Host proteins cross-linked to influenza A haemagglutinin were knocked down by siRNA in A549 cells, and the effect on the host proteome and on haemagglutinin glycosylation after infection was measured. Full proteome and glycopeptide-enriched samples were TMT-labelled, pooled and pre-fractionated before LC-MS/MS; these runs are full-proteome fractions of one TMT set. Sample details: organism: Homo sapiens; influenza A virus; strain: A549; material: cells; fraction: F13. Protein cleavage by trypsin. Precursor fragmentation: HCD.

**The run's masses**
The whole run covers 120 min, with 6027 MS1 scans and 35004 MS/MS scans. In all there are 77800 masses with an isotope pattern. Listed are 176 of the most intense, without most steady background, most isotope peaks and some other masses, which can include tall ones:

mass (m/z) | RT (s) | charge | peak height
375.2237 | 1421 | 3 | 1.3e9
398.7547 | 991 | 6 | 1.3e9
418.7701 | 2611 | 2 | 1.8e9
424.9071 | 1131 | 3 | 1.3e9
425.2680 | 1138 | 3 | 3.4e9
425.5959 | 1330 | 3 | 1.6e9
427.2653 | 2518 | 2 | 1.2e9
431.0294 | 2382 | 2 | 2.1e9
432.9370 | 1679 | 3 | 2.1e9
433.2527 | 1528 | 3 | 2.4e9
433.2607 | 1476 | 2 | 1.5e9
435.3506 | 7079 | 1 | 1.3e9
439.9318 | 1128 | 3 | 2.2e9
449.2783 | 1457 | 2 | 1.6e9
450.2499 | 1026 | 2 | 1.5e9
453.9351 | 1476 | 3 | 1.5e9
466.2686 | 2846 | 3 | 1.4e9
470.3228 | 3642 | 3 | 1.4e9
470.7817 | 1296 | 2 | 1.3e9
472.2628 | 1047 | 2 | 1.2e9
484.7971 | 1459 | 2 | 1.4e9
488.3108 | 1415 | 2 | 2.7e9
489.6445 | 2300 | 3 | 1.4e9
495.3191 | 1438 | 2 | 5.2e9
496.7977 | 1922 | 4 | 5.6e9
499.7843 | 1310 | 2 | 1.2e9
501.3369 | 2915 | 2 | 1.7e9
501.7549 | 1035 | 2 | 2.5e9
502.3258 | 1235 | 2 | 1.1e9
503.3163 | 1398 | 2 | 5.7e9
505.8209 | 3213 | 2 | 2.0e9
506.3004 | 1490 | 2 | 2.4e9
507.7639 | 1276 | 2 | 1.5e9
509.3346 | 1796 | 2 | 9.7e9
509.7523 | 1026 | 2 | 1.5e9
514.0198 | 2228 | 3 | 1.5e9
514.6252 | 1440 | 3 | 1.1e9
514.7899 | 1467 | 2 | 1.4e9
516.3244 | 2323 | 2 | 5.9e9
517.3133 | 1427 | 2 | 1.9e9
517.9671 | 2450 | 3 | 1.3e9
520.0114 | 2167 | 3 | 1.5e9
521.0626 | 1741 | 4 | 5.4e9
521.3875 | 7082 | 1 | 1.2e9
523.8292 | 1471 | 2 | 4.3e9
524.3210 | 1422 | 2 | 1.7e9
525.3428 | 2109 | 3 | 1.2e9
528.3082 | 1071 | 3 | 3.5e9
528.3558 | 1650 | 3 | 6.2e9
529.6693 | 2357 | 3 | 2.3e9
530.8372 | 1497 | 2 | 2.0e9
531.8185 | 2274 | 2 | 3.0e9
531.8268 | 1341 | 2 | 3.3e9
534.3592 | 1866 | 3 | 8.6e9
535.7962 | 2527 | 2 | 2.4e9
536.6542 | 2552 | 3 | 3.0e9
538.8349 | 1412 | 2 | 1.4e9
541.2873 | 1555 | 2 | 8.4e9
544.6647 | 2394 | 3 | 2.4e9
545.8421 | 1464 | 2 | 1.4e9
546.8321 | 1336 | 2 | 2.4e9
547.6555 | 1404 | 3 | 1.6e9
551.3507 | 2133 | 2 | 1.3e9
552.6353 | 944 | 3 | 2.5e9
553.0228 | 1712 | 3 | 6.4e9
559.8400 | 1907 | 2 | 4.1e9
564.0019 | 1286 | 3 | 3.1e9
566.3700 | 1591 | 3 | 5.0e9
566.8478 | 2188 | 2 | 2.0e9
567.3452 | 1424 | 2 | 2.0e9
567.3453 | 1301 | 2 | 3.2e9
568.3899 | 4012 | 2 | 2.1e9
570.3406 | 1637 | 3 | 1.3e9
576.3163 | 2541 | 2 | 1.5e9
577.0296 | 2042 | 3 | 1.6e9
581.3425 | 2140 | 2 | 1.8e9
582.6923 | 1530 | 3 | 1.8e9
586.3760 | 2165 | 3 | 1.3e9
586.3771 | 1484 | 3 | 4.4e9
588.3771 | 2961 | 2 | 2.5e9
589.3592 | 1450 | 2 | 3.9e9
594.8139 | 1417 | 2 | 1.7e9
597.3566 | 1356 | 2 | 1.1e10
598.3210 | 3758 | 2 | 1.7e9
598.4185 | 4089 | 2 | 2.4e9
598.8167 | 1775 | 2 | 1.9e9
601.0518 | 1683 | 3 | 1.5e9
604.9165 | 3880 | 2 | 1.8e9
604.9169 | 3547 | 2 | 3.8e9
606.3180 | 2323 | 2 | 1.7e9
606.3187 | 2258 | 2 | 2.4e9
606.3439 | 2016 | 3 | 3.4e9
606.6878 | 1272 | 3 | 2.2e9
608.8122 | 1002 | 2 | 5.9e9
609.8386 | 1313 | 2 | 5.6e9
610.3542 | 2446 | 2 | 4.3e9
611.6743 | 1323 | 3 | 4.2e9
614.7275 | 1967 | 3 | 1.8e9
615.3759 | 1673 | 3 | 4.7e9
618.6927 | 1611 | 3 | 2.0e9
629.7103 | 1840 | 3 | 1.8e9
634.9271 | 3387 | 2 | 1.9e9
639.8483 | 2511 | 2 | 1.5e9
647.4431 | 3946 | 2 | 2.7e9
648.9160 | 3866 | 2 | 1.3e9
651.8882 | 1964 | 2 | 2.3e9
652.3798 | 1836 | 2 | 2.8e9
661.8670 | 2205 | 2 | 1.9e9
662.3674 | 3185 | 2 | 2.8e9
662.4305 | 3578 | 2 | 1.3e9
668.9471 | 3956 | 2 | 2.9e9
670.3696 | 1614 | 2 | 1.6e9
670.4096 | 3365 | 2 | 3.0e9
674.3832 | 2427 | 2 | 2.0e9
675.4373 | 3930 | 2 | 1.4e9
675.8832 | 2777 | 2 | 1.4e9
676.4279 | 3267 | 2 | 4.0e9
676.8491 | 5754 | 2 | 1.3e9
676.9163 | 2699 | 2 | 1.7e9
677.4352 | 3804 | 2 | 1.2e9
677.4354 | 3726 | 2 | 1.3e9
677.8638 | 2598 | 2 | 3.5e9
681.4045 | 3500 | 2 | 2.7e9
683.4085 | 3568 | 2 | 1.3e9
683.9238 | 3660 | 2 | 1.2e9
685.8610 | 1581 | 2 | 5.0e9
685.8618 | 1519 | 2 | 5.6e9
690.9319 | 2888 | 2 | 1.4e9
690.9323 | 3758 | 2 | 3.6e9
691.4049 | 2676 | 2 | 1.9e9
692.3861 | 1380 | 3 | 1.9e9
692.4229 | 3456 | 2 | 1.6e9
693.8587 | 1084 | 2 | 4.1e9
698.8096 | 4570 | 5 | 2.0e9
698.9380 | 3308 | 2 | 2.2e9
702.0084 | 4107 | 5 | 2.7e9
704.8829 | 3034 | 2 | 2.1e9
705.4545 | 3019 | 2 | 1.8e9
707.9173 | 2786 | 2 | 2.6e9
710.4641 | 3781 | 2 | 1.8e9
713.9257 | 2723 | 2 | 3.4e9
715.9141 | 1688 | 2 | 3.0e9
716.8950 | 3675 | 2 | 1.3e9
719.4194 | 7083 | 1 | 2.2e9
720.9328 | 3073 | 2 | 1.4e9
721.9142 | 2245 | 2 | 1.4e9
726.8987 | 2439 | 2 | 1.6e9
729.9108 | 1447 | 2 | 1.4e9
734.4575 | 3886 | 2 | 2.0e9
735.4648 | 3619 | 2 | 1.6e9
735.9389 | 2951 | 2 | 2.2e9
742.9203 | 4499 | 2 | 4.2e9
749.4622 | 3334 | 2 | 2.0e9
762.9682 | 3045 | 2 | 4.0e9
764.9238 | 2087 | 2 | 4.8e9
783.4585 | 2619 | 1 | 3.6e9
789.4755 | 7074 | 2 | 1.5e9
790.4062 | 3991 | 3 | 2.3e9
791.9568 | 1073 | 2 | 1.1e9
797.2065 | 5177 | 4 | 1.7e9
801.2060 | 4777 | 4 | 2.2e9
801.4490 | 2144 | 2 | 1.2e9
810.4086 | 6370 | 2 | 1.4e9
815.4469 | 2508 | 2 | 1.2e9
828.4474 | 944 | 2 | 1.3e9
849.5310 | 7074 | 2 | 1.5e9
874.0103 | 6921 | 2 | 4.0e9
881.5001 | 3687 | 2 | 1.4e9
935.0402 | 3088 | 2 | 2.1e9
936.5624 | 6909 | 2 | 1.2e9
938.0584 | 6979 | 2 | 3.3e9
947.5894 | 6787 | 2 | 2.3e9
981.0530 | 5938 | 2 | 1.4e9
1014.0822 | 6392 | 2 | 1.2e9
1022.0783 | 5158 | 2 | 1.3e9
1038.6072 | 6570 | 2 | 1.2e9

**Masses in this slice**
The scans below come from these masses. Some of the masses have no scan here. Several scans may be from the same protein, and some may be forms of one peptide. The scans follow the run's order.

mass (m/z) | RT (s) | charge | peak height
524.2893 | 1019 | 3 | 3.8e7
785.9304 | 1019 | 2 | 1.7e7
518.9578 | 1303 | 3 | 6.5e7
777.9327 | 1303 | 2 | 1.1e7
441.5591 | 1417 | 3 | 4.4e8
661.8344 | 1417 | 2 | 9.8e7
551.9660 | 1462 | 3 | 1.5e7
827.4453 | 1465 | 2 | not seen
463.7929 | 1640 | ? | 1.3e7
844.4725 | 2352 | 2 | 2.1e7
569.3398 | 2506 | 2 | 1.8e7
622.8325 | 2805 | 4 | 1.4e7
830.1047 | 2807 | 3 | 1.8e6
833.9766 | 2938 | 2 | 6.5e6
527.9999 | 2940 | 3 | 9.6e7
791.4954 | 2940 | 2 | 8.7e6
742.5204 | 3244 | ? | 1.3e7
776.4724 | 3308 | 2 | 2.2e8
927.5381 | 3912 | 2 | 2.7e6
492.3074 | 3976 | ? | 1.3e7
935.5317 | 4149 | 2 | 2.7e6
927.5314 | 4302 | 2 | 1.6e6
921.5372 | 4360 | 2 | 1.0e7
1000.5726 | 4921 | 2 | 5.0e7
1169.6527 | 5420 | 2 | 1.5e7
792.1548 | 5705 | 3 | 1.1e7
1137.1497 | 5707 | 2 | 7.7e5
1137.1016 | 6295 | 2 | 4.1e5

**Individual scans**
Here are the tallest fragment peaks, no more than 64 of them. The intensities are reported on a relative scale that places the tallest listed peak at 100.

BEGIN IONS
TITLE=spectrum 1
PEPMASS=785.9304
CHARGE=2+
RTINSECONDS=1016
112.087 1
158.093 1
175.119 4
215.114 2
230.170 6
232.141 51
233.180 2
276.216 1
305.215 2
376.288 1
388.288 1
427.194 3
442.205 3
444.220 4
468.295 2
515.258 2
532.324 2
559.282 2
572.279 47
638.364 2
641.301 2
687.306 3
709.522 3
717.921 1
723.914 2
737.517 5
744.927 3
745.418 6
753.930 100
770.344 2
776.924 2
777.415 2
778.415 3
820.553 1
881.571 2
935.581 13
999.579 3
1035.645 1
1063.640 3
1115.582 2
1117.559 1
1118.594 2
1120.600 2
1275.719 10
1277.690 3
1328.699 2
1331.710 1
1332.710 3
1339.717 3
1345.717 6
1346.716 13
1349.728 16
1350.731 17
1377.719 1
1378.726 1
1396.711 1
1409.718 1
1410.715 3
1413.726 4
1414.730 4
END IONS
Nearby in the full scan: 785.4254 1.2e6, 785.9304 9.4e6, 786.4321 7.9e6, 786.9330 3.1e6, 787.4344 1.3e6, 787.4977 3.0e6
Top hit: [TMTpro]-K[TMTpro]M[Oxidation]DGAPDGR
Estimated confidence: very high
Other contenders: none
Protein: SWI/SNF-related matrix-associated actin-dependent regulator of chromatin subfamily A member 5 (SMARCA5, O60264)
Marked peaks: imm. R-NH3 112.087 | y1-NH3 158.093 | y1 175.119 | y2-NH3 215.114 | y2 232.141 | intact tag 305.215 | y4-NH3 427.194 | y4 444.220 | y5 515.258 | y6 572.279 | y7 687.306 | a1 709.522 | b1 737.517 | p-CH4SO++ 753.930 | y8-CH4SO 770.344 | p-H2O++ 776.924 | p-NH3++ 777.415 | b2-CH4SO 820.553 | b3-CH4SO 935.581 | b3 999.579 | b5-CH4SO 1063.640 | b7-CH4SO 1275.719 | b7 1339.717 | b8-H2O 1378.726

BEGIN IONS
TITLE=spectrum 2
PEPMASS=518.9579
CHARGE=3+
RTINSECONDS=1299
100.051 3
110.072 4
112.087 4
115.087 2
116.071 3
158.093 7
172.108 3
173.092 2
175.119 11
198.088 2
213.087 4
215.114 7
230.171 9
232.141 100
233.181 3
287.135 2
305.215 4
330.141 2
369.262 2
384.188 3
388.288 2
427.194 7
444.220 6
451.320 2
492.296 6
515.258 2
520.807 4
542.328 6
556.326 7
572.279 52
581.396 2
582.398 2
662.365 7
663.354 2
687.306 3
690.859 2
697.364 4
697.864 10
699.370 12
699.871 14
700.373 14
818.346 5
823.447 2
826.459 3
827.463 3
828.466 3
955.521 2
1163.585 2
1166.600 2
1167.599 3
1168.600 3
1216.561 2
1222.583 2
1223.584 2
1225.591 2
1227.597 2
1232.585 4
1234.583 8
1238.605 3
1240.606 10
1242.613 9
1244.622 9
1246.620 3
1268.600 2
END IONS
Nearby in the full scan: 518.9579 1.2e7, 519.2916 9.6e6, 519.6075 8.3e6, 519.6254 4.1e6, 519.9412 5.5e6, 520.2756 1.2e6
Relative to scan 1, this peptide measures about 15.99 Da lighter. Recurring here: that scan's y1, y2, y4, y5, y6 and y7.
Top hit: [TMTpro]-K[TMTpro]MDGAPDGR
Estimated confidence: very high
Other contenders: none
Protein: SWI/SNF-related matrix-associated actin-dependent regulator of chromatin subfamily A member 5 (SMARCA5, O60264)
Marked peaks: imm. R-NH3 112.087 | y1-NH3 158.093 | y1 175.119 | internal PD 213.087 | y2-NH3 215.114 | y2 232.141 | intact tag 305.215 | y3-NH3 330.141 | b1++ 369.262 | y4-NH3 427.194 | y4 444.220 | b3++ 492.296 | y5 515.258 | b4++ 520.807 | b5++ 556.326 | y6 572.279 | b7++ 662.365 | y7 687.306 | y8 818.346

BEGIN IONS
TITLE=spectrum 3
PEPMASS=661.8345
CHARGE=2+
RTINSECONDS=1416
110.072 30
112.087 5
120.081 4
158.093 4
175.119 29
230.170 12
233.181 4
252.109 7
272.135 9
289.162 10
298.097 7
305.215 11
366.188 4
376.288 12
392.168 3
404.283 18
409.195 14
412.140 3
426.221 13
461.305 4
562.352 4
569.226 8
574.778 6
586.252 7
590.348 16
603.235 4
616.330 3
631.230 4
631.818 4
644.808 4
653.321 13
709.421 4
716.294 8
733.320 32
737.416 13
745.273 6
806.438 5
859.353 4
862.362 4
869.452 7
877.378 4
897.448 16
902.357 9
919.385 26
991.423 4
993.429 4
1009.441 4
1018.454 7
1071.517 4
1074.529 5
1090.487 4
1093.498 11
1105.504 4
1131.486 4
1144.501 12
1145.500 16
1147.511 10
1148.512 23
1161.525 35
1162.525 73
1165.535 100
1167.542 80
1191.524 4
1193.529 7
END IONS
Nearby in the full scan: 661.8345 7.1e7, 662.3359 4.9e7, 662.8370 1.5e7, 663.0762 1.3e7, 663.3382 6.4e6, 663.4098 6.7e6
Top hit: [TMTpro]-VGEFC[Carbamidomethyl]HNR
Estimated confidence: very high
Other contenders: none
Protein: Ubiquitin-like modifier-activating enzyme 1 (UBA1, P22314)
Marked peaks: imm. H 110.072 | imm. R-NH3 112.087 | imm. F 120.081 | y1-NH3 158.093 | y1 175.119 | y2-NH3 272.135 | y2 289.162 | intact tag 305.215 | a1 376.288 | b1 404.283 | y3-NH3 409.195 | internal C[Carbamidomethyl]HN 412.140 | y3 426.221 | b2 461.305 | a3 562.352 | y4-NH3 569.226 | b7++ 574.778 | y4 586.252 | b3 590.348 | p-NH3++ 653.321 | a4 709.421 | y5-NH3 716.294 | y5 733.320 | b4 737.416 | y6 862.362 | a5 869.452 | b5 897.448 | y7-NH3 902.357 | y7 919.385

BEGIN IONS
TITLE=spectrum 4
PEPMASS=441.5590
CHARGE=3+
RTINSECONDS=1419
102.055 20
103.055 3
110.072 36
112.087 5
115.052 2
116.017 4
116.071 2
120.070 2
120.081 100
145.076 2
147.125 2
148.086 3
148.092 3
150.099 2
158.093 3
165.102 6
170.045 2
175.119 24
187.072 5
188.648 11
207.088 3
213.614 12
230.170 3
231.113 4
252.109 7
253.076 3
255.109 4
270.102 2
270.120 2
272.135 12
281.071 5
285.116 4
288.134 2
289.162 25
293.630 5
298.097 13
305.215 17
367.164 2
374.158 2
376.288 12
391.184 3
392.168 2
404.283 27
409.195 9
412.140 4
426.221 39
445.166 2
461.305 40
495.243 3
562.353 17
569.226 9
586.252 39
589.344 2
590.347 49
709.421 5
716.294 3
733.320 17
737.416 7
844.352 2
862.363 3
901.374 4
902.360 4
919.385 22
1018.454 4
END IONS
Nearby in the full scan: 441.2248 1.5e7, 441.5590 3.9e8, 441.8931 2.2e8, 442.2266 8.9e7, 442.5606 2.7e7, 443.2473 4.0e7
The same neutral mass as scan 3, at another charge and at about the same time. Recurring here: that scan's b4, y1, y2, y3, y4, y5, y6 and y7.
Top hit: [TMTpro]-VGEFC[Carbamidomethyl]HNR
Estimated confidence: very high
Other contenders: none
Protein: Ubiquitin-like modifier-activating enzyme 1 (UBA1, P22314)
Marked peaks: imm. E 102.055 | imm. H 110.072 | imm. R-NH3 112.087 | imm. F 120.081 | y1-NH3 158.093 | y1 175.119 | internal GE 187.072 | y3++ 213.614 | internal HN 252.109 | internal C[Carbamidomethyl]H-CO 270.102 | y2-NH3 272.135 | y4-NH3++ 285.116 | y2 289.162 | y4++ 293.630 | internal C[Carbamidomethyl]H 298.097 | intact tag 305.215 | y5++ 367.164 | a1 376.288 | b1 404.283 | y3-NH3 409.195 | internal C[Carbamidomethyl]HN 412.140 | y3 426.221 | internal FC[Carbamidomethyl]H 445.166 | b2 461.305 | a3 562.353 | y4-NH3 569.226 | y4 586.252 | b3 590.347 | a4 709.421 | y5-NH3 716.294 | y5 733.320 | b4 737.416 | y6-H2O 844.352 | y6 862.363 | y7-H2O 901.374 | y7-NH3 902.360 | y7 919.385

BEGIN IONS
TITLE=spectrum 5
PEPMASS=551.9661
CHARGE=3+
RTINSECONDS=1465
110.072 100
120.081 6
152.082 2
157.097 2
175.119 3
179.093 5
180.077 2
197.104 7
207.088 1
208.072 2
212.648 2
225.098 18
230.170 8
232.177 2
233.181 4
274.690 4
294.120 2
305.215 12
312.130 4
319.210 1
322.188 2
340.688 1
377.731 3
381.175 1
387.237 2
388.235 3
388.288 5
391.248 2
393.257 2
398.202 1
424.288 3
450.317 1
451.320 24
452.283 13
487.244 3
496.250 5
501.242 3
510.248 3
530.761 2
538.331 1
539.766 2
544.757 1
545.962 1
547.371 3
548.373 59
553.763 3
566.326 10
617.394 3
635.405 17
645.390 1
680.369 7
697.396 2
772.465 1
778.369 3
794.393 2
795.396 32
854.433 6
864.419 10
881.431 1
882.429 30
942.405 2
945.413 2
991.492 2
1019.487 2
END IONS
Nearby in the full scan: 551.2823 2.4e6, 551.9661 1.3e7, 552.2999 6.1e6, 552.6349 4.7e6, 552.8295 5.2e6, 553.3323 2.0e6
Top hit: [TMTpro]-FNNDSHSPK[TMTpro]
Estimated confidence: very high
Other contenders: none
Protein: Rho GTPase-activating protein 12 (ARHGAP12, Q8IWW6)
Marked peaks: imm. H 110.072 | imm. F 120.081 | internal SH-CO 197.104 | internal SH-H2O 207.088 | internal SH 225.098 | y2++ 274.690 | internal SHS-H2O 294.120 | intact tag 305.215 | internal SHS 312.130 | y4-H2O++ 377.731 | a1 424.288 | y1 451.320 | b1 452.283 | b6-H2O++ 501.242 | b6++ 510.248 | a2 538.331 | b7-H2O++ 544.757 | p-H2O+++ 545.962 | y2 548.373 | b7++ 553.763 | b2 566.326 | y3-H2O 617.394 | y3 635.405 | b3 680.369 | y4 772.465 | b4-NH3 778.369 | b4 795.396 | a5 854.433 | b5-H2O 864.419 | b5 882.429 | a6 991.492 | b6 1019.487

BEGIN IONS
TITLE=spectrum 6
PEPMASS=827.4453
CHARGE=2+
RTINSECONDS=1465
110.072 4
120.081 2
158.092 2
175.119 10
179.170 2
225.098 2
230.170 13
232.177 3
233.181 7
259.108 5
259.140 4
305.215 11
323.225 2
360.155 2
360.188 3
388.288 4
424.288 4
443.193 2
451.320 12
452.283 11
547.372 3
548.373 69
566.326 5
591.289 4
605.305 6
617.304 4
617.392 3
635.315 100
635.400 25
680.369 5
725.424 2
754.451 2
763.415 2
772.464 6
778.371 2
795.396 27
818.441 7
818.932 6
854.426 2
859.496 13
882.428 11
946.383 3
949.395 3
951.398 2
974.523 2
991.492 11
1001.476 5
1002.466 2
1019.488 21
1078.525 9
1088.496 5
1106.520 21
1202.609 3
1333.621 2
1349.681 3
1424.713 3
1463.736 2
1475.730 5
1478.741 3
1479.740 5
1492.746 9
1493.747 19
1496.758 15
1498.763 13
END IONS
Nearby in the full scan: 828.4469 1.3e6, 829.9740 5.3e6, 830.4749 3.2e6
Same neutral mass as scan 5, in a different charge state and at about the same time. Shared peaks include scan 5's b3, b4, b5, b6, y1, y2, y3 and y4.
Top hit: [TMTpro]-FNNDSHSPK[TMTpro]
Estimated confidence: very high
Other contenders: none
Protein: Rho GTPase-activating protein 12 (ARHGAP12, Q8IWW6)
Marked peaks: imm. H 110.072 | imm. F 120.081 | internal SH 225.098 | intact tag 305.215 | a1 424.288 | y1 451.320 | b1 452.283 | y2 548.373 | b2 566.326 | y3-H2O 617.392 | y3 635.400 | b3 680.369 | y4-H2O 754.451 | y4 772.464 | b4-NH3 778.371 | b4 795.396 | p-H2O++ 818.441 | p-NH3++ 818.932 | y5 859.496 | b5 882.428 | y6 974.523 | a6 991.492 | b6-H2O 1001.476 | b6-NH3 1002.466 | b6 1019.488 | a7 1078.525 | b7 1106.520 | y8 1202.609

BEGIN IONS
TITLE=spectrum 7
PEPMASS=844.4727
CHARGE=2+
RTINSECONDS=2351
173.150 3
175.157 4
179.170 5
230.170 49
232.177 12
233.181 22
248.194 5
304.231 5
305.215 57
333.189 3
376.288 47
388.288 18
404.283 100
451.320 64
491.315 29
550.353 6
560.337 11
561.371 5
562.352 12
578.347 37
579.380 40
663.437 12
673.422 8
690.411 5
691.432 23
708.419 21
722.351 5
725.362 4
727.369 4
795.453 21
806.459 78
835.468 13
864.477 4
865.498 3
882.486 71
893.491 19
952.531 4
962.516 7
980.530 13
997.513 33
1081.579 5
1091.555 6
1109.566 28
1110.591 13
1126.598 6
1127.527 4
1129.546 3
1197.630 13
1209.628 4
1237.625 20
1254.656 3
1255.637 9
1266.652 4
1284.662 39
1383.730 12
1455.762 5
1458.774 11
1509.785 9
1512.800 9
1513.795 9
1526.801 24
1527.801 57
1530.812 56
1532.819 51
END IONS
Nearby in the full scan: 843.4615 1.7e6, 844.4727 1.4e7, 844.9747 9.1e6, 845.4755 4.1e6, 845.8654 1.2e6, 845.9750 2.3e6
Top hit: [TMTpro]-VSSIDSSEQK[TMTpro]
Estimated confidence: very high
Other contenders: none
Protein: Rho GTPase-activating protein 12 (ARHGAP12, Q8IWW6)
Marked peaks: intact tag 305.215 | a1 376.288 | b1 404.283 | y1 451.320 | b2 491.315 | a3 550.353 | b3-H2O 560.337 | y2-H2O 561.371 | y2-NH3 562.352 | b3 578.347 | y2 579.380 | a4 663.437 | b4-H2O 673.422 | y3-H2O 690.411 | b4 691.432 | y3 708.419 | y4 795.453 | b5 806.459 | p-H2O++ 835.468 | y5-H2O 864.477 | a6 865.498 | y5 882.486 | b6 893.491 | a7 952.531 | b7-H2O 962.516 | b7 980.530 | y6 997.513 | b8-H2O 1091.555 | b8 1109.566 | y7 1110.591 | y8 1197.630 | a9 1209.628 | b9 1237.625 | y9-H2O 1266.652 | y9 1284.662

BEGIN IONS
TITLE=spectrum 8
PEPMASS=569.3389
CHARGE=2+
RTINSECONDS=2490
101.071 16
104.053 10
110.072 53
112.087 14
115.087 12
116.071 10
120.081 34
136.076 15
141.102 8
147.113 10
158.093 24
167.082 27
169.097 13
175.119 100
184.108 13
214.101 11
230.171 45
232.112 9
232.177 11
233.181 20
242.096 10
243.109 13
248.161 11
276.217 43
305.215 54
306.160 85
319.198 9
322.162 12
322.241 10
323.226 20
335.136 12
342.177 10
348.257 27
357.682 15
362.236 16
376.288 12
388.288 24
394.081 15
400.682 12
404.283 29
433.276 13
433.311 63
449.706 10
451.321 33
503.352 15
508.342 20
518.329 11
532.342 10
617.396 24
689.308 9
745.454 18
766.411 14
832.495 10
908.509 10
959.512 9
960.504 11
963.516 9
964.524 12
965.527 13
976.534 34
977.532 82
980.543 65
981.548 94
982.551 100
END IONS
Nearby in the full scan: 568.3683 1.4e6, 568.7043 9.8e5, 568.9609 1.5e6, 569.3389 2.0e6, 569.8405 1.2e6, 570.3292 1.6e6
Top hit: [TMTpro]-VVNQFAR
Estimated confidence: very high
Other contenders: none
Protein: Mitochondrial intermediate peptidase (MIPEP, Q99797)
Marked peaks: imm. Q 101.071 | imm. R-NH3 112.087 | imm. F 120.081 | y1-NH3 158.093 | y1 175.119 | intact tag 305.215 | a1 376.288 | b1 404.283 | b2 503.352 | b3 617.396 | b4 745.454

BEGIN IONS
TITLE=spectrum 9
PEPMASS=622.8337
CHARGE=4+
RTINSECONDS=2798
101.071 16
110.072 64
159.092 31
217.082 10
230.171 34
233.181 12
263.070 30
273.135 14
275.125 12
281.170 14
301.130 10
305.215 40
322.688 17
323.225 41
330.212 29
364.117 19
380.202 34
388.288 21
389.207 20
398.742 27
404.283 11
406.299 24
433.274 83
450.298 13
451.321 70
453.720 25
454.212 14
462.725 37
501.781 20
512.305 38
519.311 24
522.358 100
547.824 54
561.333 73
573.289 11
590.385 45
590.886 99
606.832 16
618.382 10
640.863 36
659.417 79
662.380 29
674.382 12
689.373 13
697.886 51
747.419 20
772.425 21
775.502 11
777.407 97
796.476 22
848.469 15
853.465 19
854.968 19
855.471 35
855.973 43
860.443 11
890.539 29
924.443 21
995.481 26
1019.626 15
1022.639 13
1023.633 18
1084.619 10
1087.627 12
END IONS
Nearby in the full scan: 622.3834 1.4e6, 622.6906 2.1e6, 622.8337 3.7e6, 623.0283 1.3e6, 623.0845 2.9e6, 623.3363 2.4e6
Top hit: [TMTpro]-QQTDM[Oxidation]AVNWAGGLHHAK[TMTpro]
Estimated confidence: very high
Other contenders: none
Protein: Histone deacetylase 2 (HDAC2, Q92769)
Marked peaks: imm. Q 101.071 | imm. H 110.072 | imm. W 159.092 | internal TD 217.082 | internal DM[Oxidation] 263.070 | internal NW-CO 273.135 | internal HH 275.125 | internal NW 301.130 | intact tag 305.215 | y3++ 330.212 | internal TDM[Oxidation] 364.117 | y4++ 398.742 | b1 433.274 | y1 451.321 | y7++ 512.305 | y2 522.358 | y8++ 547.824 | b2 561.333 | p-CH4SO++++ 606.832 | y9++ 640.863 | y3 659.417 | b3 662.380 | y10-NH3++ 689.373 | y10++ 697.886 | y11++ 747.419 | b4 777.407 | y4 796.476 | b5-CH4SO 860.443 | b5 924.443 | b6 995.481

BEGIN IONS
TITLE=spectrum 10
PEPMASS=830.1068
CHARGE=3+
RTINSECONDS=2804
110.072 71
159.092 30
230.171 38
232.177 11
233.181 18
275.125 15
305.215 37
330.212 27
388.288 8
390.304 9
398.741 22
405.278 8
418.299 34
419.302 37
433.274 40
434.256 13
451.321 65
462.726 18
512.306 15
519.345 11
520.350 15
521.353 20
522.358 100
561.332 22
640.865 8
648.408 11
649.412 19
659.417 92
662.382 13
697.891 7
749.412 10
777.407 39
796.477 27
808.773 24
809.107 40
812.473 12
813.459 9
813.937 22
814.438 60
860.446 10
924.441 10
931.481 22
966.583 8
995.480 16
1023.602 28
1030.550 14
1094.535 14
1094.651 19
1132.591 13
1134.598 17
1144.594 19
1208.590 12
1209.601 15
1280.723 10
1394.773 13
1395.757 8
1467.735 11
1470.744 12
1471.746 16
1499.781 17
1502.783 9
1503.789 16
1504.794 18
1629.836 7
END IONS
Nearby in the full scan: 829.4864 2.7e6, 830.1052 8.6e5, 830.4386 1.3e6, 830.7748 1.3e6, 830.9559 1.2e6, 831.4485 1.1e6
The same neutral mass as scan 9, at another charge and at about the same time. Shared peaks include that scan's y2, y3, y3++, y4, y4++, y7++, y9++ and y10++.
Top hit: [TMTpro]-QQTDM[Oxidation]AVNWAGGLHHAK[TMTpro]
Estimated confidence: very high
Other contenders: none
Protein: Histone deacetylase 2 (HDAC2, Q92769)
Marked peaks: imm. H 110.072 | imm. W 159.092 | internal HH 275.125 | intact tag 305.215 | y3++ 330.212 | y4++ 398.741 | a1 405.278 | b1 433.274 | y1 451.321 | y7++ 512.306 | y2 522.358 | b2 561.332 | y9++ 640.865 | y3 659.417 | b3 662.382 | y10++ 697.891 | a4 749.412 | b4 777.407 | y4 796.477 | p-CH4SO+++ 808.773 | p-CH4SO+++ iso1 809.107 | b5-CH4SO 860.446 | b5 924.441 | b6-CH4SO 931.481 | y6 966.583 | b6 995.480 | y7 1023.602 | b7-CH4SO 1030.550 | b8-CH4SO 1144.594 | b8 1208.590 | b8 iso1 1209.601 | y9 1280.723 | y10 1394.773

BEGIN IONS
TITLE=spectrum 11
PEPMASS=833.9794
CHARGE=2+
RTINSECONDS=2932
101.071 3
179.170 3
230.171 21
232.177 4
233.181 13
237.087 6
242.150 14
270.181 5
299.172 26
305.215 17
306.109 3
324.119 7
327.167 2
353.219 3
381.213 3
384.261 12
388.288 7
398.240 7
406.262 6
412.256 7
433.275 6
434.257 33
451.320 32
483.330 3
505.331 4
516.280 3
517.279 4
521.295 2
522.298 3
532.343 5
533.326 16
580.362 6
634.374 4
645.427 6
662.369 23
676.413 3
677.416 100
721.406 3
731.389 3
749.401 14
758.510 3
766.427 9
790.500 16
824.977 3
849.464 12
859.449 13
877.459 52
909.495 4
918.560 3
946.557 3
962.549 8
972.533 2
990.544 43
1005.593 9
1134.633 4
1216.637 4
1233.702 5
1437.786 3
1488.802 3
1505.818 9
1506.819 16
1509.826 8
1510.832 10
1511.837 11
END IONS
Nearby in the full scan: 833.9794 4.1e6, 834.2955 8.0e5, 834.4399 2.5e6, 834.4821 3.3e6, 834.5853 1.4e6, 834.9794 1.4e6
Top hit: [TMTpro]-EVESQLPEK[TMTpro]
Estimated confidence: very high
Other contenders: none
Protein: SWI/SNF-related matrix-associated actin-dependent regulator of chromatin subfamily A member 2 (SMARCA2, P51531)
Marked peaks: imm. Q 101.071 | internal QL 242.150 | intact tag 305.215 | a1 406.262 | b1 434.257 | y1 451.320 | a2 505.331 | b2 533.326 | y2 580.362 | a3 634.374 | b3 662.369 | y3 677.416 | a4 721.406 | b4-H2O 731.389 | b4 749.401 | y4 790.500 | p-H2O++ 824.977 | a5 849.464 | b5-H2O 859.449 | b5 877.459 | y5 918.560 | a6 962.549 | b6-H2O 972.533 | b6 990.544 | y6 1005.593 | y7 1134.633 | b8 1216.637 | y8 1233.702

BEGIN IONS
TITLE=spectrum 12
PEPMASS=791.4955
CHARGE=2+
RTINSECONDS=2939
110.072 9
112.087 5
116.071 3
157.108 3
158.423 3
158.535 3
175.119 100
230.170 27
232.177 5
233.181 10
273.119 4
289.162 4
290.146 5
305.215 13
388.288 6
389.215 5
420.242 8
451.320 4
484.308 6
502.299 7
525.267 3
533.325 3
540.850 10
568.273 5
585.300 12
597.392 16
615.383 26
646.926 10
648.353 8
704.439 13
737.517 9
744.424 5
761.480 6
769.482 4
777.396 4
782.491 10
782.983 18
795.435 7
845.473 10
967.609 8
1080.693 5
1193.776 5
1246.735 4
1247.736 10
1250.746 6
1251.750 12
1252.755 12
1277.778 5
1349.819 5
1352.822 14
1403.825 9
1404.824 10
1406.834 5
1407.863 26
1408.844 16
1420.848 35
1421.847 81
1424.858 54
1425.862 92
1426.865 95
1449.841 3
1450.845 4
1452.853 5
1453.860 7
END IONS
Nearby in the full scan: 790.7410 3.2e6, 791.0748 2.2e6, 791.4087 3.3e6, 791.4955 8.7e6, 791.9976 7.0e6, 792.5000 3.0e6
Top hit: [TMTpro]-K[TMTpro]TELLVDR
Estimated confidence: very high
Other contenders: none
Protein: Mitochondrial intermediate peptidase (MIPEP, Q99797) (or a close relative)
Marked peaks: imm. R-NH3 112.087 | y1-H2O 157.108 | y1 175.119 | y2-NH3 273.119 | y2 290.146 | intact tag 305.215 | y3 389.215 | y4 502.299 | b4++ 540.850 | b5++ 597.392 | y5 615.383 | b6++ 646.926 | b7++ 704.439 | b1 737.517 | y6 744.424 | p-H2O++ 782.491 | p-NH3++ 782.983 | y7 845.473 | b3 967.609 | b4 1080.693 | b5 1193.776 | b7 1407.863

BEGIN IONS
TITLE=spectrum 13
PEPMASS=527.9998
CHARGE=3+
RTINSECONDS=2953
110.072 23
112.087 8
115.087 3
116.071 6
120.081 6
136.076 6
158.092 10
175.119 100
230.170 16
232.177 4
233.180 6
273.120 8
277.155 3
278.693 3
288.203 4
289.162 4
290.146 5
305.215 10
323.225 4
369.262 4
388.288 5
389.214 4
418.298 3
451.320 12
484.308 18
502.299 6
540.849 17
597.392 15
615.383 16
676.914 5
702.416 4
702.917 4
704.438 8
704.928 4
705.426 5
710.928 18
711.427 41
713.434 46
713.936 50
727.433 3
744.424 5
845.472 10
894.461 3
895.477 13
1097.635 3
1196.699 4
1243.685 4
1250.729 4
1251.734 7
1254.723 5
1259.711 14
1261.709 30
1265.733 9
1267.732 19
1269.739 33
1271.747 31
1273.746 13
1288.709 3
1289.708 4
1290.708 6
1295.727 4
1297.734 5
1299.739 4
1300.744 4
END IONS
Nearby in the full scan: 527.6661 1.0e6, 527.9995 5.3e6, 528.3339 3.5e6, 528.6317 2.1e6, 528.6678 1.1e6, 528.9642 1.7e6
The same neutral mass as scan 12, in a different charge state and at about the same time. Shared peaks include that scan's b7++, y1, y2, y3, y4, y5, y6 and y7.
Top hit: [TMTpro]-K[TMTpro]TELLVDR
Estimated confidence: very high
Other contenders: none
Protein: Mitochondrial intermediate peptidase (MIPEP, Q99797) (or a close relative)
Marked peaks: imm. R-NH3 112.087 | y1-NH3 158.092 | y1 175.119 | y2-NH3 273.120 | y2 290.146 | intact tag 305.215 | b1++ 369.262 | y3 389.214 | b3++ 484.308 | y4 502.299 | b4++ 540.849 | b5++ 597.392 | y5 615.383 | b7++ 704.438 | y6 744.424 | y7 845.472

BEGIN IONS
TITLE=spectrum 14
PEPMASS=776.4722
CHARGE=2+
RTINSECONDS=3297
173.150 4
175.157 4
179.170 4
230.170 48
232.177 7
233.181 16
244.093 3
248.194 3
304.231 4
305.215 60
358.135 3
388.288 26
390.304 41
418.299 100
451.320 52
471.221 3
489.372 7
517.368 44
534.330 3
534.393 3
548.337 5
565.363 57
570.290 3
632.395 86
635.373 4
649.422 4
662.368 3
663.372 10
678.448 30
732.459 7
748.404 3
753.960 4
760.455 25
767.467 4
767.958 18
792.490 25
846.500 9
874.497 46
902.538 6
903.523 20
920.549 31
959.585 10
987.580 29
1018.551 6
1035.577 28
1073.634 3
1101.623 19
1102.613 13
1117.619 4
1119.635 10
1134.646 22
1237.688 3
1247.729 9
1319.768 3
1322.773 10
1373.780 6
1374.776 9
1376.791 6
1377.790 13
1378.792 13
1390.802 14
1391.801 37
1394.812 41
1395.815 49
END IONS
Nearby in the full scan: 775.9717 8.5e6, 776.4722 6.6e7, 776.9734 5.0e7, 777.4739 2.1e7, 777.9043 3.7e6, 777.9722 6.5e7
Top hit: [TMTpro]-LVDQNLNK[TMTpro]
Estimated confidence: very high
Other contenders: none
Protein: SWI/SNF-related matrix-associated actin-dependent regulator of chromatin subfamily A member 5 (SMARCA5, O60264)
Marked peaks: internal DQ 244.093 | intact tag 305.215 | internal DQN 358.135 | a1 390.304 | b1 418.299 | y1 451.320 | internal DQNL 471.221 | a2 489.372 | b2 517.368 | y2-NH3 548.337 | y2 565.363 | b3 632.395 | y3 678.448 | a4 732.459 | b4 760.455 | p-H2O++ 767.467 | p-NH3++ 767.958 | y4 792.490 | a5 846.500 | b5 874.497 | y5-NH3 903.523 | y5 920.549 | a6 959.585 | b6 987.580 | y6-NH3 1018.551 | y6 1035.577 | a7 1073.634 | b7 1101.623 | y7-NH3 1117.619 | y7 1134.646

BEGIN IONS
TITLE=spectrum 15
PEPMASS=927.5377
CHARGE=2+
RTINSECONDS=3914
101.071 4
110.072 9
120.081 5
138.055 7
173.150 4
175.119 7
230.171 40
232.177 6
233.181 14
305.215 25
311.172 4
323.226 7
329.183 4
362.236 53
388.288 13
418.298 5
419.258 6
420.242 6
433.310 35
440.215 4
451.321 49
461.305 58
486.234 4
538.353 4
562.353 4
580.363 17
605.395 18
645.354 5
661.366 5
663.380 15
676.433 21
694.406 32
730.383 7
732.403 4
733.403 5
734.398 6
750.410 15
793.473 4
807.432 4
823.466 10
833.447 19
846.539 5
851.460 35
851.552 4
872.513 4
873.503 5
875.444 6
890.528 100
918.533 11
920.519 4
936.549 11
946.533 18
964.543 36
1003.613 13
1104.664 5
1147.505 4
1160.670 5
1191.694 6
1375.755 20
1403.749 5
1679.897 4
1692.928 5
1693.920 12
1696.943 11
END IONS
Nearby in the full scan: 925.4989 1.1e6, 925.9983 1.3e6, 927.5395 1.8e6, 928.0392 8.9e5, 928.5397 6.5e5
Top hit: [TMTpro]-GVW[Oxidation]STLPVNEK[TMTpro]
Estimated confidence: high
Other contenders: none
Protein: YTH domain-containing protein 1 (YTHDC1, Q96MU7)
Marked peaks: intact tag 305.215 | internal PVN 311.172 | b1 362.236 | a2 433.310 | internal PVNE 440.215 | y1 451.321 | b2 461.305 | y2-H2O 562.353 | y2 580.363 | b3 663.380 | y3 694.406 | b4-H2O 732.403 | b4 750.410 | y4 793.473 | a5 823.466 | b5-H2O 833.447 | b5 851.460 | y5-H2O 872.513 | y5-NH3 873.503 | y5 890.528 | p-H2O++ 918.533 | a6 936.549 | b6-H2O 946.533 | b6 964.543 | y6 1003.613 | y7 1104.664 | b8 1160.670 | y8 1191.694 | y9-H2O 1375.755 | b10 1403.749

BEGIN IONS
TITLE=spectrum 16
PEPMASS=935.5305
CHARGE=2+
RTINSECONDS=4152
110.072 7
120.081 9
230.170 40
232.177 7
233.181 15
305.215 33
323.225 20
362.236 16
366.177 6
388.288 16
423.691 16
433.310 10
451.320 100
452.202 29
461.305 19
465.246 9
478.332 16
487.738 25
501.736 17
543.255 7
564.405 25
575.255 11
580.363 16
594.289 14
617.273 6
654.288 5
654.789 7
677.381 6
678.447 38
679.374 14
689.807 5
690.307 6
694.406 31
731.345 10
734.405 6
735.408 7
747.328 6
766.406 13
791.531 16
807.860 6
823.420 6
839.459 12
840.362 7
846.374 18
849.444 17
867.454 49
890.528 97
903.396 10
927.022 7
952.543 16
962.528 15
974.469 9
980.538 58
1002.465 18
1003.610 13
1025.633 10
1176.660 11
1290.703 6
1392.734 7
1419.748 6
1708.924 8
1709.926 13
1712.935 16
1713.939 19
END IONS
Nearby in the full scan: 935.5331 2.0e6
Relative to scan 15, the neutral mass is about 15.99 Da heavier. Shared peaks include scan 15's b1, b2, y1, y2, y3, y5 and y6. Shifted by that mass: that scan's b3 to 679.374, b4 to 766.406, b5 to 867.454, b6 to 980.538, b8 to 1176.660.
Top hit: [TMTpro]-GVW[Dioxidation]STLPVNEK[TMTpro]
Estimated confidence: high
Other contenders: none
Protein: YTH domain-containing protein 1 (YTHDC1, Q96MU7)
Marked peaks: intact tag 305.215 | b1 362.236 | a2 433.310 | y1 451.320 | b2 461.305 | y2 580.363 | y3-NH3 677.381 | b3 679.374 | y3 694.406 | b4 766.406 | a5 839.459 | b5-H2O 849.444 | b5 867.454 | y5 890.528 | p-NH3++ 927.022 | a6 952.543 | b6-H2O 962.528 | b6 980.538 | y6 1003.610 | b8 1176.660 | b9 1290.703 | y9-NH3 1392.734 | b10 1419.748

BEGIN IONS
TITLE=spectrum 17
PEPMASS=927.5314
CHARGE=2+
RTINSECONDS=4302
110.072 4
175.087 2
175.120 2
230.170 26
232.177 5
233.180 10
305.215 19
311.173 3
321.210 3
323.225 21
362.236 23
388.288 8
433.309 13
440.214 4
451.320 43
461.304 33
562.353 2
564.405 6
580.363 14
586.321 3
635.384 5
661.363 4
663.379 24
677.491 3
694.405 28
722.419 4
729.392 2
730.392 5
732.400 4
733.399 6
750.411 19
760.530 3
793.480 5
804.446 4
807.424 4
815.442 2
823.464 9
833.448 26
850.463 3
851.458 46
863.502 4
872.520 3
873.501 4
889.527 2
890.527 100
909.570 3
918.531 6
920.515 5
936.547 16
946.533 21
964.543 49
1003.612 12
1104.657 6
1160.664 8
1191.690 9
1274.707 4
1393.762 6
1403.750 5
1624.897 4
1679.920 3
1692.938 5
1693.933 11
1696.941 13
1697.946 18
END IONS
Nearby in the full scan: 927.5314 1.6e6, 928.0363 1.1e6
Same precursor as scan 15, but 6 min later. Shared peaks include scan 15's y1, y2, y3, y4, y5, y6, y7 and y8.
Top hit: [TMTpro]-GVW[Oxidation]STLPVNEK[TMTpro]
Estimated confidence: high
Other contenders: none
Protein: YTH domain-containing protein 1 (YTHDC1, Q96MU7)
Marked peaks: intact tag 305.215 | internal PVN 311.173 | b1 362.236 | a2 433.309 | internal PVNE 440.214 | y1 451.320 | b2 461.304 | y2-H2O 562.353 | y2 580.363 | a3 635.384 | b3 663.379 | y3 694.405 | a4 722.419 | b4-H2O 732.400 | b4 750.411 | y4 793.480 | a5 823.464 | b5-H2O 833.448 | b5 851.458 | y5-H2O 872.520 | y5-NH3 873.501 | y5 890.527 | p-H2O++ 918.531 | a6 936.547 | b6-H2O 946.533 | b6 964.543 | y6 1003.612 | y7 1104.657 | b8 1160.664 | y8 1191.690 | b9 1274.707 | y9 1393.762 | b10 1403.750

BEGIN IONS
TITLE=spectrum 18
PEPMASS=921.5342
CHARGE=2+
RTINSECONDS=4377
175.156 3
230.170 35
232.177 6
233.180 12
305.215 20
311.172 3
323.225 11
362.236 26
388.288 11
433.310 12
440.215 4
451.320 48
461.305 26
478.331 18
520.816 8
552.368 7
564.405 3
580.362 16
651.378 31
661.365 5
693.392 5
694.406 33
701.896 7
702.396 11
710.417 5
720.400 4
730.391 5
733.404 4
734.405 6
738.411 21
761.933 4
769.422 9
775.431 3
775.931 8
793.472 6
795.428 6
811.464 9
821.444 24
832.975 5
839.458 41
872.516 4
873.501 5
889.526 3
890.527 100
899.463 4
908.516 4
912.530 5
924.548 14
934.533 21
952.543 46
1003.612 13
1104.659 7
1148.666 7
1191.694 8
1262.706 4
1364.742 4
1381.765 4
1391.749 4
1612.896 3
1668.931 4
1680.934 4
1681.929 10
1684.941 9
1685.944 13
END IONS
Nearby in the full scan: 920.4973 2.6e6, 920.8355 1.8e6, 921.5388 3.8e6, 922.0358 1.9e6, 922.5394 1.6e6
Compared with scan 17, this peptide measures about 11.99 Da lighter. Shared peaks include scan 17's y1, y2, y3, y4, y5, y6, y7 and y8. Moved by the same mass: scan 17's b3 to 651.378, b4 to 738.411, b5 to 839.458, b6 to 952.543, b8 to 1148.666.
Top hit: [TMTpro]-GVW[Trp->Kynurenin]STLPVNEK[TMTpro]
Estimated confidence: high
Other contenders: none
Protein: YTH domain-containing protein 1 (YTHDC1, Q96MU7)
Marked peaks: intact tag 305.215 | internal PVN 311.172 | b1 362.236 | a2 433.310 | internal PVNE 440.215 | y1 451.320 | b2 461.305 | y2 580.362 | b3 651.378 | y3 694.406 | a4 710.417 | b4-H2O 720.400 | b4 738.411 | y4 793.472 | a5 811.464 | b5-H2O 821.444 | b5 839.458 | y5-H2O 872.516 | y5-NH3 873.501 | y5 890.527 | p-H2O++ 912.530 | a6 924.548 | b6-H2O 934.533 | b6 952.543 | y6 1003.612 | y7 1104.659 | b8 1148.666 | y8 1191.694 | b9 1262.706 | y9-NH3 1364.742 | y9 1381.765 | b10 1391.749

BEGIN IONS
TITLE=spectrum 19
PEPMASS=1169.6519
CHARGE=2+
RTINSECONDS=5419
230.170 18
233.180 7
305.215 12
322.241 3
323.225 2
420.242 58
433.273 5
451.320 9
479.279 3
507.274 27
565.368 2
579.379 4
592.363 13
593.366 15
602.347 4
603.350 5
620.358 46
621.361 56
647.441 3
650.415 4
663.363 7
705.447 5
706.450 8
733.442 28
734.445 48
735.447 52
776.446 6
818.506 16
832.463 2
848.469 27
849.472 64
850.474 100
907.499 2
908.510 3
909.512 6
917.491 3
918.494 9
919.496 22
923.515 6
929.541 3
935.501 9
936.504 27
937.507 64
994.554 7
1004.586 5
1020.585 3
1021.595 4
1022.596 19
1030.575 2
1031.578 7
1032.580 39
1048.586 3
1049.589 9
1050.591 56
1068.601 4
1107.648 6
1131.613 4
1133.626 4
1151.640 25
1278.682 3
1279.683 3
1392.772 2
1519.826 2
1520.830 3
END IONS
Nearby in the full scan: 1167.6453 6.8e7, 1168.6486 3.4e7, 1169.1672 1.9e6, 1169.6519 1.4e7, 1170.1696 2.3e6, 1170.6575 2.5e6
Top hit: [TMTpro]-QTELFAHFIQPAAQK[TMTpro] as its M+1 isotope
Estimated confidence: low
Other contenders: [TMTpro]-QTELFAHFIQ[Deamidated]PAAQK[TMTpro] (very low)
Either deamidation, or the instrument picked a heavier isotope.
Protein: SWI/SNF-related matrix-associated actin-dependent regulator of chromatin subfamily A member 5 (SMARCA5, O60264)
Marked peaks (best match): intact tag 305.215 | b1 433.273 | y1 451.320 | y2 579.379 | y3 650.415 | b3 663.363 | b4 776.446 | y5 818.506 | b5 923.515 | y6-NH3 929.541 | b14-NH3++ 935.501 | b6 994.554 | b7 1131.613 | b8 1278.682 | b8 iso1 1279.683 | b10 1519.826 | b10 iso1 1520.830

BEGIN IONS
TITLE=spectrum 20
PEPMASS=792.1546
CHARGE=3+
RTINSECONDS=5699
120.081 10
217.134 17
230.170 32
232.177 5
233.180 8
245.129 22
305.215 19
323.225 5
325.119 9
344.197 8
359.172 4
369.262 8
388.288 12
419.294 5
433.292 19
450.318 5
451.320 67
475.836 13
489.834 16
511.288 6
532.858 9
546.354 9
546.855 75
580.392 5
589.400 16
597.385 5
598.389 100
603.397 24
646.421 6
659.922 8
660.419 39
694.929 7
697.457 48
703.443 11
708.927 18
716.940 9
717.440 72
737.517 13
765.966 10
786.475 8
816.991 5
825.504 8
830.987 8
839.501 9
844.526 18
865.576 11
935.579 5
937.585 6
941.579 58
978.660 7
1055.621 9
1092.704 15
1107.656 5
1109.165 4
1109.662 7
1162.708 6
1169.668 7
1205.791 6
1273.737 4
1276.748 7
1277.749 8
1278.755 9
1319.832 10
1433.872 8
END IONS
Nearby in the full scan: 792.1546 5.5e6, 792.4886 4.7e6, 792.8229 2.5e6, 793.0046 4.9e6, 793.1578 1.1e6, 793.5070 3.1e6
Top hit: [TMTpro]-K[TMTpro]QININNPFVFK[TMTpro]
Estimated confidence: very high
Other contenders: none
Protein: Cleavage and polyadenylation specificity factor subunit 3 (CPSF3, Q9UKF6)
Marked peaks: imm. F 120.081 | internal PF-CO 217.134 | internal PF 245.129 | intact tag 305.215 | internal PFV 344.197 | internal NPF 359.172 | b1++ 369.262 | b2++ 433.292 | y1 451.320 | b3++ 489.834 | b4++ 546.855 | y2 598.389 | b5++ 603.397 | b6++ 660.419 | y3 697.457 | b7-NH3++ 708.927 | b7++ 717.440 | b1 737.517 | b8++ 765.966 | p-NH3+++ 786.475 | b9-NH3++ 830.987 | b9++ 839.501 | y4 844.526 | b2 865.576 | y5 941.579 | b3 978.660 | y6 1055.621 | b4 1092.704 | y7 1169.668 | b5 1205.791 | b6 1319.832 | b7 1433.872

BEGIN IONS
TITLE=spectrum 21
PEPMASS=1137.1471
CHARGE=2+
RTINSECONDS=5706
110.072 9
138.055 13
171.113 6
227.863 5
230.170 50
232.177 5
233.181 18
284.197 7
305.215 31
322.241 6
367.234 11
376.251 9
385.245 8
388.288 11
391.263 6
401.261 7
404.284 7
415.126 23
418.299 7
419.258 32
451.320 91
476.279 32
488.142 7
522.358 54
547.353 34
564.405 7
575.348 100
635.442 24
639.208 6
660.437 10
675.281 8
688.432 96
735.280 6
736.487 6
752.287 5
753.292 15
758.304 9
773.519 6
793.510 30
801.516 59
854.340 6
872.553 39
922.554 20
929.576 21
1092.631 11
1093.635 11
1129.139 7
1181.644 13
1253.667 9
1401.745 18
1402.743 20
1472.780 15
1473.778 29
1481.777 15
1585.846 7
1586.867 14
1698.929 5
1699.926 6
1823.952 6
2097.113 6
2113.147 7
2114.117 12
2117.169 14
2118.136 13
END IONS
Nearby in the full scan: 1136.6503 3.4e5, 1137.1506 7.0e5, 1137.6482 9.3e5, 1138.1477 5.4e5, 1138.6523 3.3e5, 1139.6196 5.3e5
Top hit: [TMTpro]-NGVIIAGYC[Carbamidomethyl]VEGTLAK[TMTpro]
Estimated confidence: very high
Other contenders: none
Protein: Cleavage and polyadenylation specificity factor subunit 3 (CPSF3, Q9UKF6)
Marked peaks: intact tag 305.215 | a1 391.263 | b1 419.258 | y1 451.320 | b2 476.279 | y2 522.358 | a3 547.353 | b3 575.348 | y3 635.442 | a4 660.437 | b4 688.432 | y4 736.487 | a5 773.519 | y5 793.510 | b5 801.516 | b6 872.553 | y6 922.554 | b7 929.576 | b8 1092.631 | b8 iso1 1093.635 | y8 1181.644 | y10 1401.745 | y10 iso1 1402.743 | y11 1472.780 | y12 1585.846 | y13 1698.929 | y13 iso1 1699.926

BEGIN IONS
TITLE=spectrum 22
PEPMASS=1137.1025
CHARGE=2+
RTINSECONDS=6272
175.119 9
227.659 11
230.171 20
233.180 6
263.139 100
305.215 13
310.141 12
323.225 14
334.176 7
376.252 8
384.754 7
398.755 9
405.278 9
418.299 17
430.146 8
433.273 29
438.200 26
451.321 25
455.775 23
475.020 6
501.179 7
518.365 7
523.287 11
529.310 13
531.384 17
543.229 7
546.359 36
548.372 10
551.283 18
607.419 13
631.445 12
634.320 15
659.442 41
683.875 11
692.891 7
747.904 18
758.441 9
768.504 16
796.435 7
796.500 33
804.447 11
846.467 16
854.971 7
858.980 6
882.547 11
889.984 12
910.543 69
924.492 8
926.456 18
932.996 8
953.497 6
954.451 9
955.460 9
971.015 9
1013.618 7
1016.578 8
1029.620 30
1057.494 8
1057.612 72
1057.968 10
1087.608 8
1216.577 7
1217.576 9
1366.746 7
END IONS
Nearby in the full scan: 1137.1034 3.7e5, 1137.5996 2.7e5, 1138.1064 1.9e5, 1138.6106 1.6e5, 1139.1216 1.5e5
Top hit: [TMTpro]-QLLHNFPPDQLTSSGAPF
Estimated confidence: very high
Other contenders: none
Protein: Ubiquitin-like modifier-activating enzyme 1 (UBA1, P22314)
Marked peaks: y2 263.139 | intact tag 305.215 | internal PPD 310.141 | y3 334.176 | a1 405.278 | b1 433.273 | internal PPDQ 438.200 | a2 518.365 | b2 546.359 | internal PPDQL 551.283 | a3 631.445 | b3 659.442 | b9++ 683.875 | b10++ 747.904 | a4 768.504 | b4 796.500 | b11++ 804.447 | b12++ 854.971 | a5 882.547 | b5 910.543 | b14-H2O++ 932.996 | a6 1029.620 | b6 1057.612 | y12 1216.577 | y12 iso1 1217.576 | b9 1366.746

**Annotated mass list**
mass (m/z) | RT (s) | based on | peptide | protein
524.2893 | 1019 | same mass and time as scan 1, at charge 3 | [TMTpro]-K[TMTpro]M[Oxidation]DGAPDGR | SMARCA5
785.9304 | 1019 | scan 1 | [TMTpro]-K[TMTpro]M[Oxidation]DGAPDGR | SMARCA5
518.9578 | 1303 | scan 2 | [TMTpro]-K[TMTpro]MDGAPDGR | SMARCA5
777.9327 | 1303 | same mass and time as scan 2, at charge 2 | [TMTpro]-K[TMTpro]MDGAPDGR | SMARCA5
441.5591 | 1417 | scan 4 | [TMTpro]-VGEFC[Carbamidomethyl]HNR | UBA1
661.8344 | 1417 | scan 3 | [TMTpro]-VGEFC[Carbamidomethyl]HNR | UBA1
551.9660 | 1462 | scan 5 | [TMTpro]-FNNDSHSPK[TMTpro] | ARHGAP12
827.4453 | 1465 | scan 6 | [TMTpro]-FNNDSHSPK[TMTpro] | ARHGAP12
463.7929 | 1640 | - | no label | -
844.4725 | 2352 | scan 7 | [TMTpro]-VSSIDSSEQK[TMTpro] | ARHGAP12
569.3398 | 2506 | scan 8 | [TMTpro]-VVNQFAR | MIPEP
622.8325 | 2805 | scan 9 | [TMTpro]-QQTDM[Oxidation]AVNWAGGLHHAK[TMTpro] | HDAC2
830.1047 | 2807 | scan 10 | [TMTpro]-QQTDM[Oxidation]AVNWAGGLHHAK[TMTpro] | HDAC2
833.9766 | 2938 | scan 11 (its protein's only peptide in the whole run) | [TMTpro]-EVESQLPEK[TMTpro] | SMARCA2 (rests on one peptide)
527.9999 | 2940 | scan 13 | [TMTpro]-K[TMTpro]TELLVDR | MIPEP (or a close relative)
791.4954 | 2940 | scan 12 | [TMTpro]-K[TMTpro]TELLVDR | MIPEP (or a close relative)
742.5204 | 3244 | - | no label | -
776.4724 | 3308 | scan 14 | [TMTpro]-LVDQNLNK[TMTpro] | SMARCA5
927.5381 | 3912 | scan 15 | [TMTpro]-GVW[Oxidation]STLPVNEK[TMTpro] | YTHDC1
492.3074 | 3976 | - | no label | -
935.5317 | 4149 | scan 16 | [TMTpro]-GVW[Dioxidation]STLPVNEK[TMTpro] | YTHDC1
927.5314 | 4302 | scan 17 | [TMTpro]-GVW[Oxidation]STLPVNEK[TMTpro] | YTHDC1
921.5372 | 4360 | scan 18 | [TMTpro]-GVW[Trp->Kynurenin]STLPVNEK[TMTpro] | YTHDC1
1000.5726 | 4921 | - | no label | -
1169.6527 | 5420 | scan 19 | [TMTpro]-QTELFAHFIQPAAQK[TMTpro] as its M+1 isotope (uncertain) | SMARCA5
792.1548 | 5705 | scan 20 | [TMTpro]-K[TMTpro]QININNPFVFK[TMTpro] | CPSF3
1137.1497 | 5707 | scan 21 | [TMTpro]-NGVIIAGYC[Carbamidomethyl]VEGTLAK[TMTpro] | CPSF3
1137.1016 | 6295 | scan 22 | [TMTpro]-QLLHNFPPDQLTSSGAPF | UBA1

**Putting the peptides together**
- Scans 1, 2, 14 and 19: 3 peptides of SWI/SNF-related matrix-associated actin-dependent regulator of chromatin subfamily A member 5 (SMARCA5, O60264). These scans cover residues 98-112, 637-644 and 1036-1044 of its 1052 residues.
- Scans 3, 4 and 22: 2 peptides of Ubiquitin-like modifier-activating enzyme 1 (UBA1, P22314). These scans cover residues 175-182 and 724-741 of its 1058 residues.
- Scans 5, 6 and 7: 2 peptides of Rho GTPase-activating protein 12 (ARHGAP12, Q8IWW6). These scans cover residues 159-167 and 615-624 of its 846 residues.
- Scans 8, 12 and 13: 2 peptides of Mitochondrial intermediate peptidase (MIPEP, Q99797). These scans cover residues 87-94 and 539-545 of its 713 residues. 1 of the peptides could also come from a close relative.
- Scans 20 and 21: 2 peptides of Cleavage and polyadenylation specificity factor subunit 3 (CPSF3, Q9UKF6). These scans cover residues 295-306 and 350-365 of its 684 residues.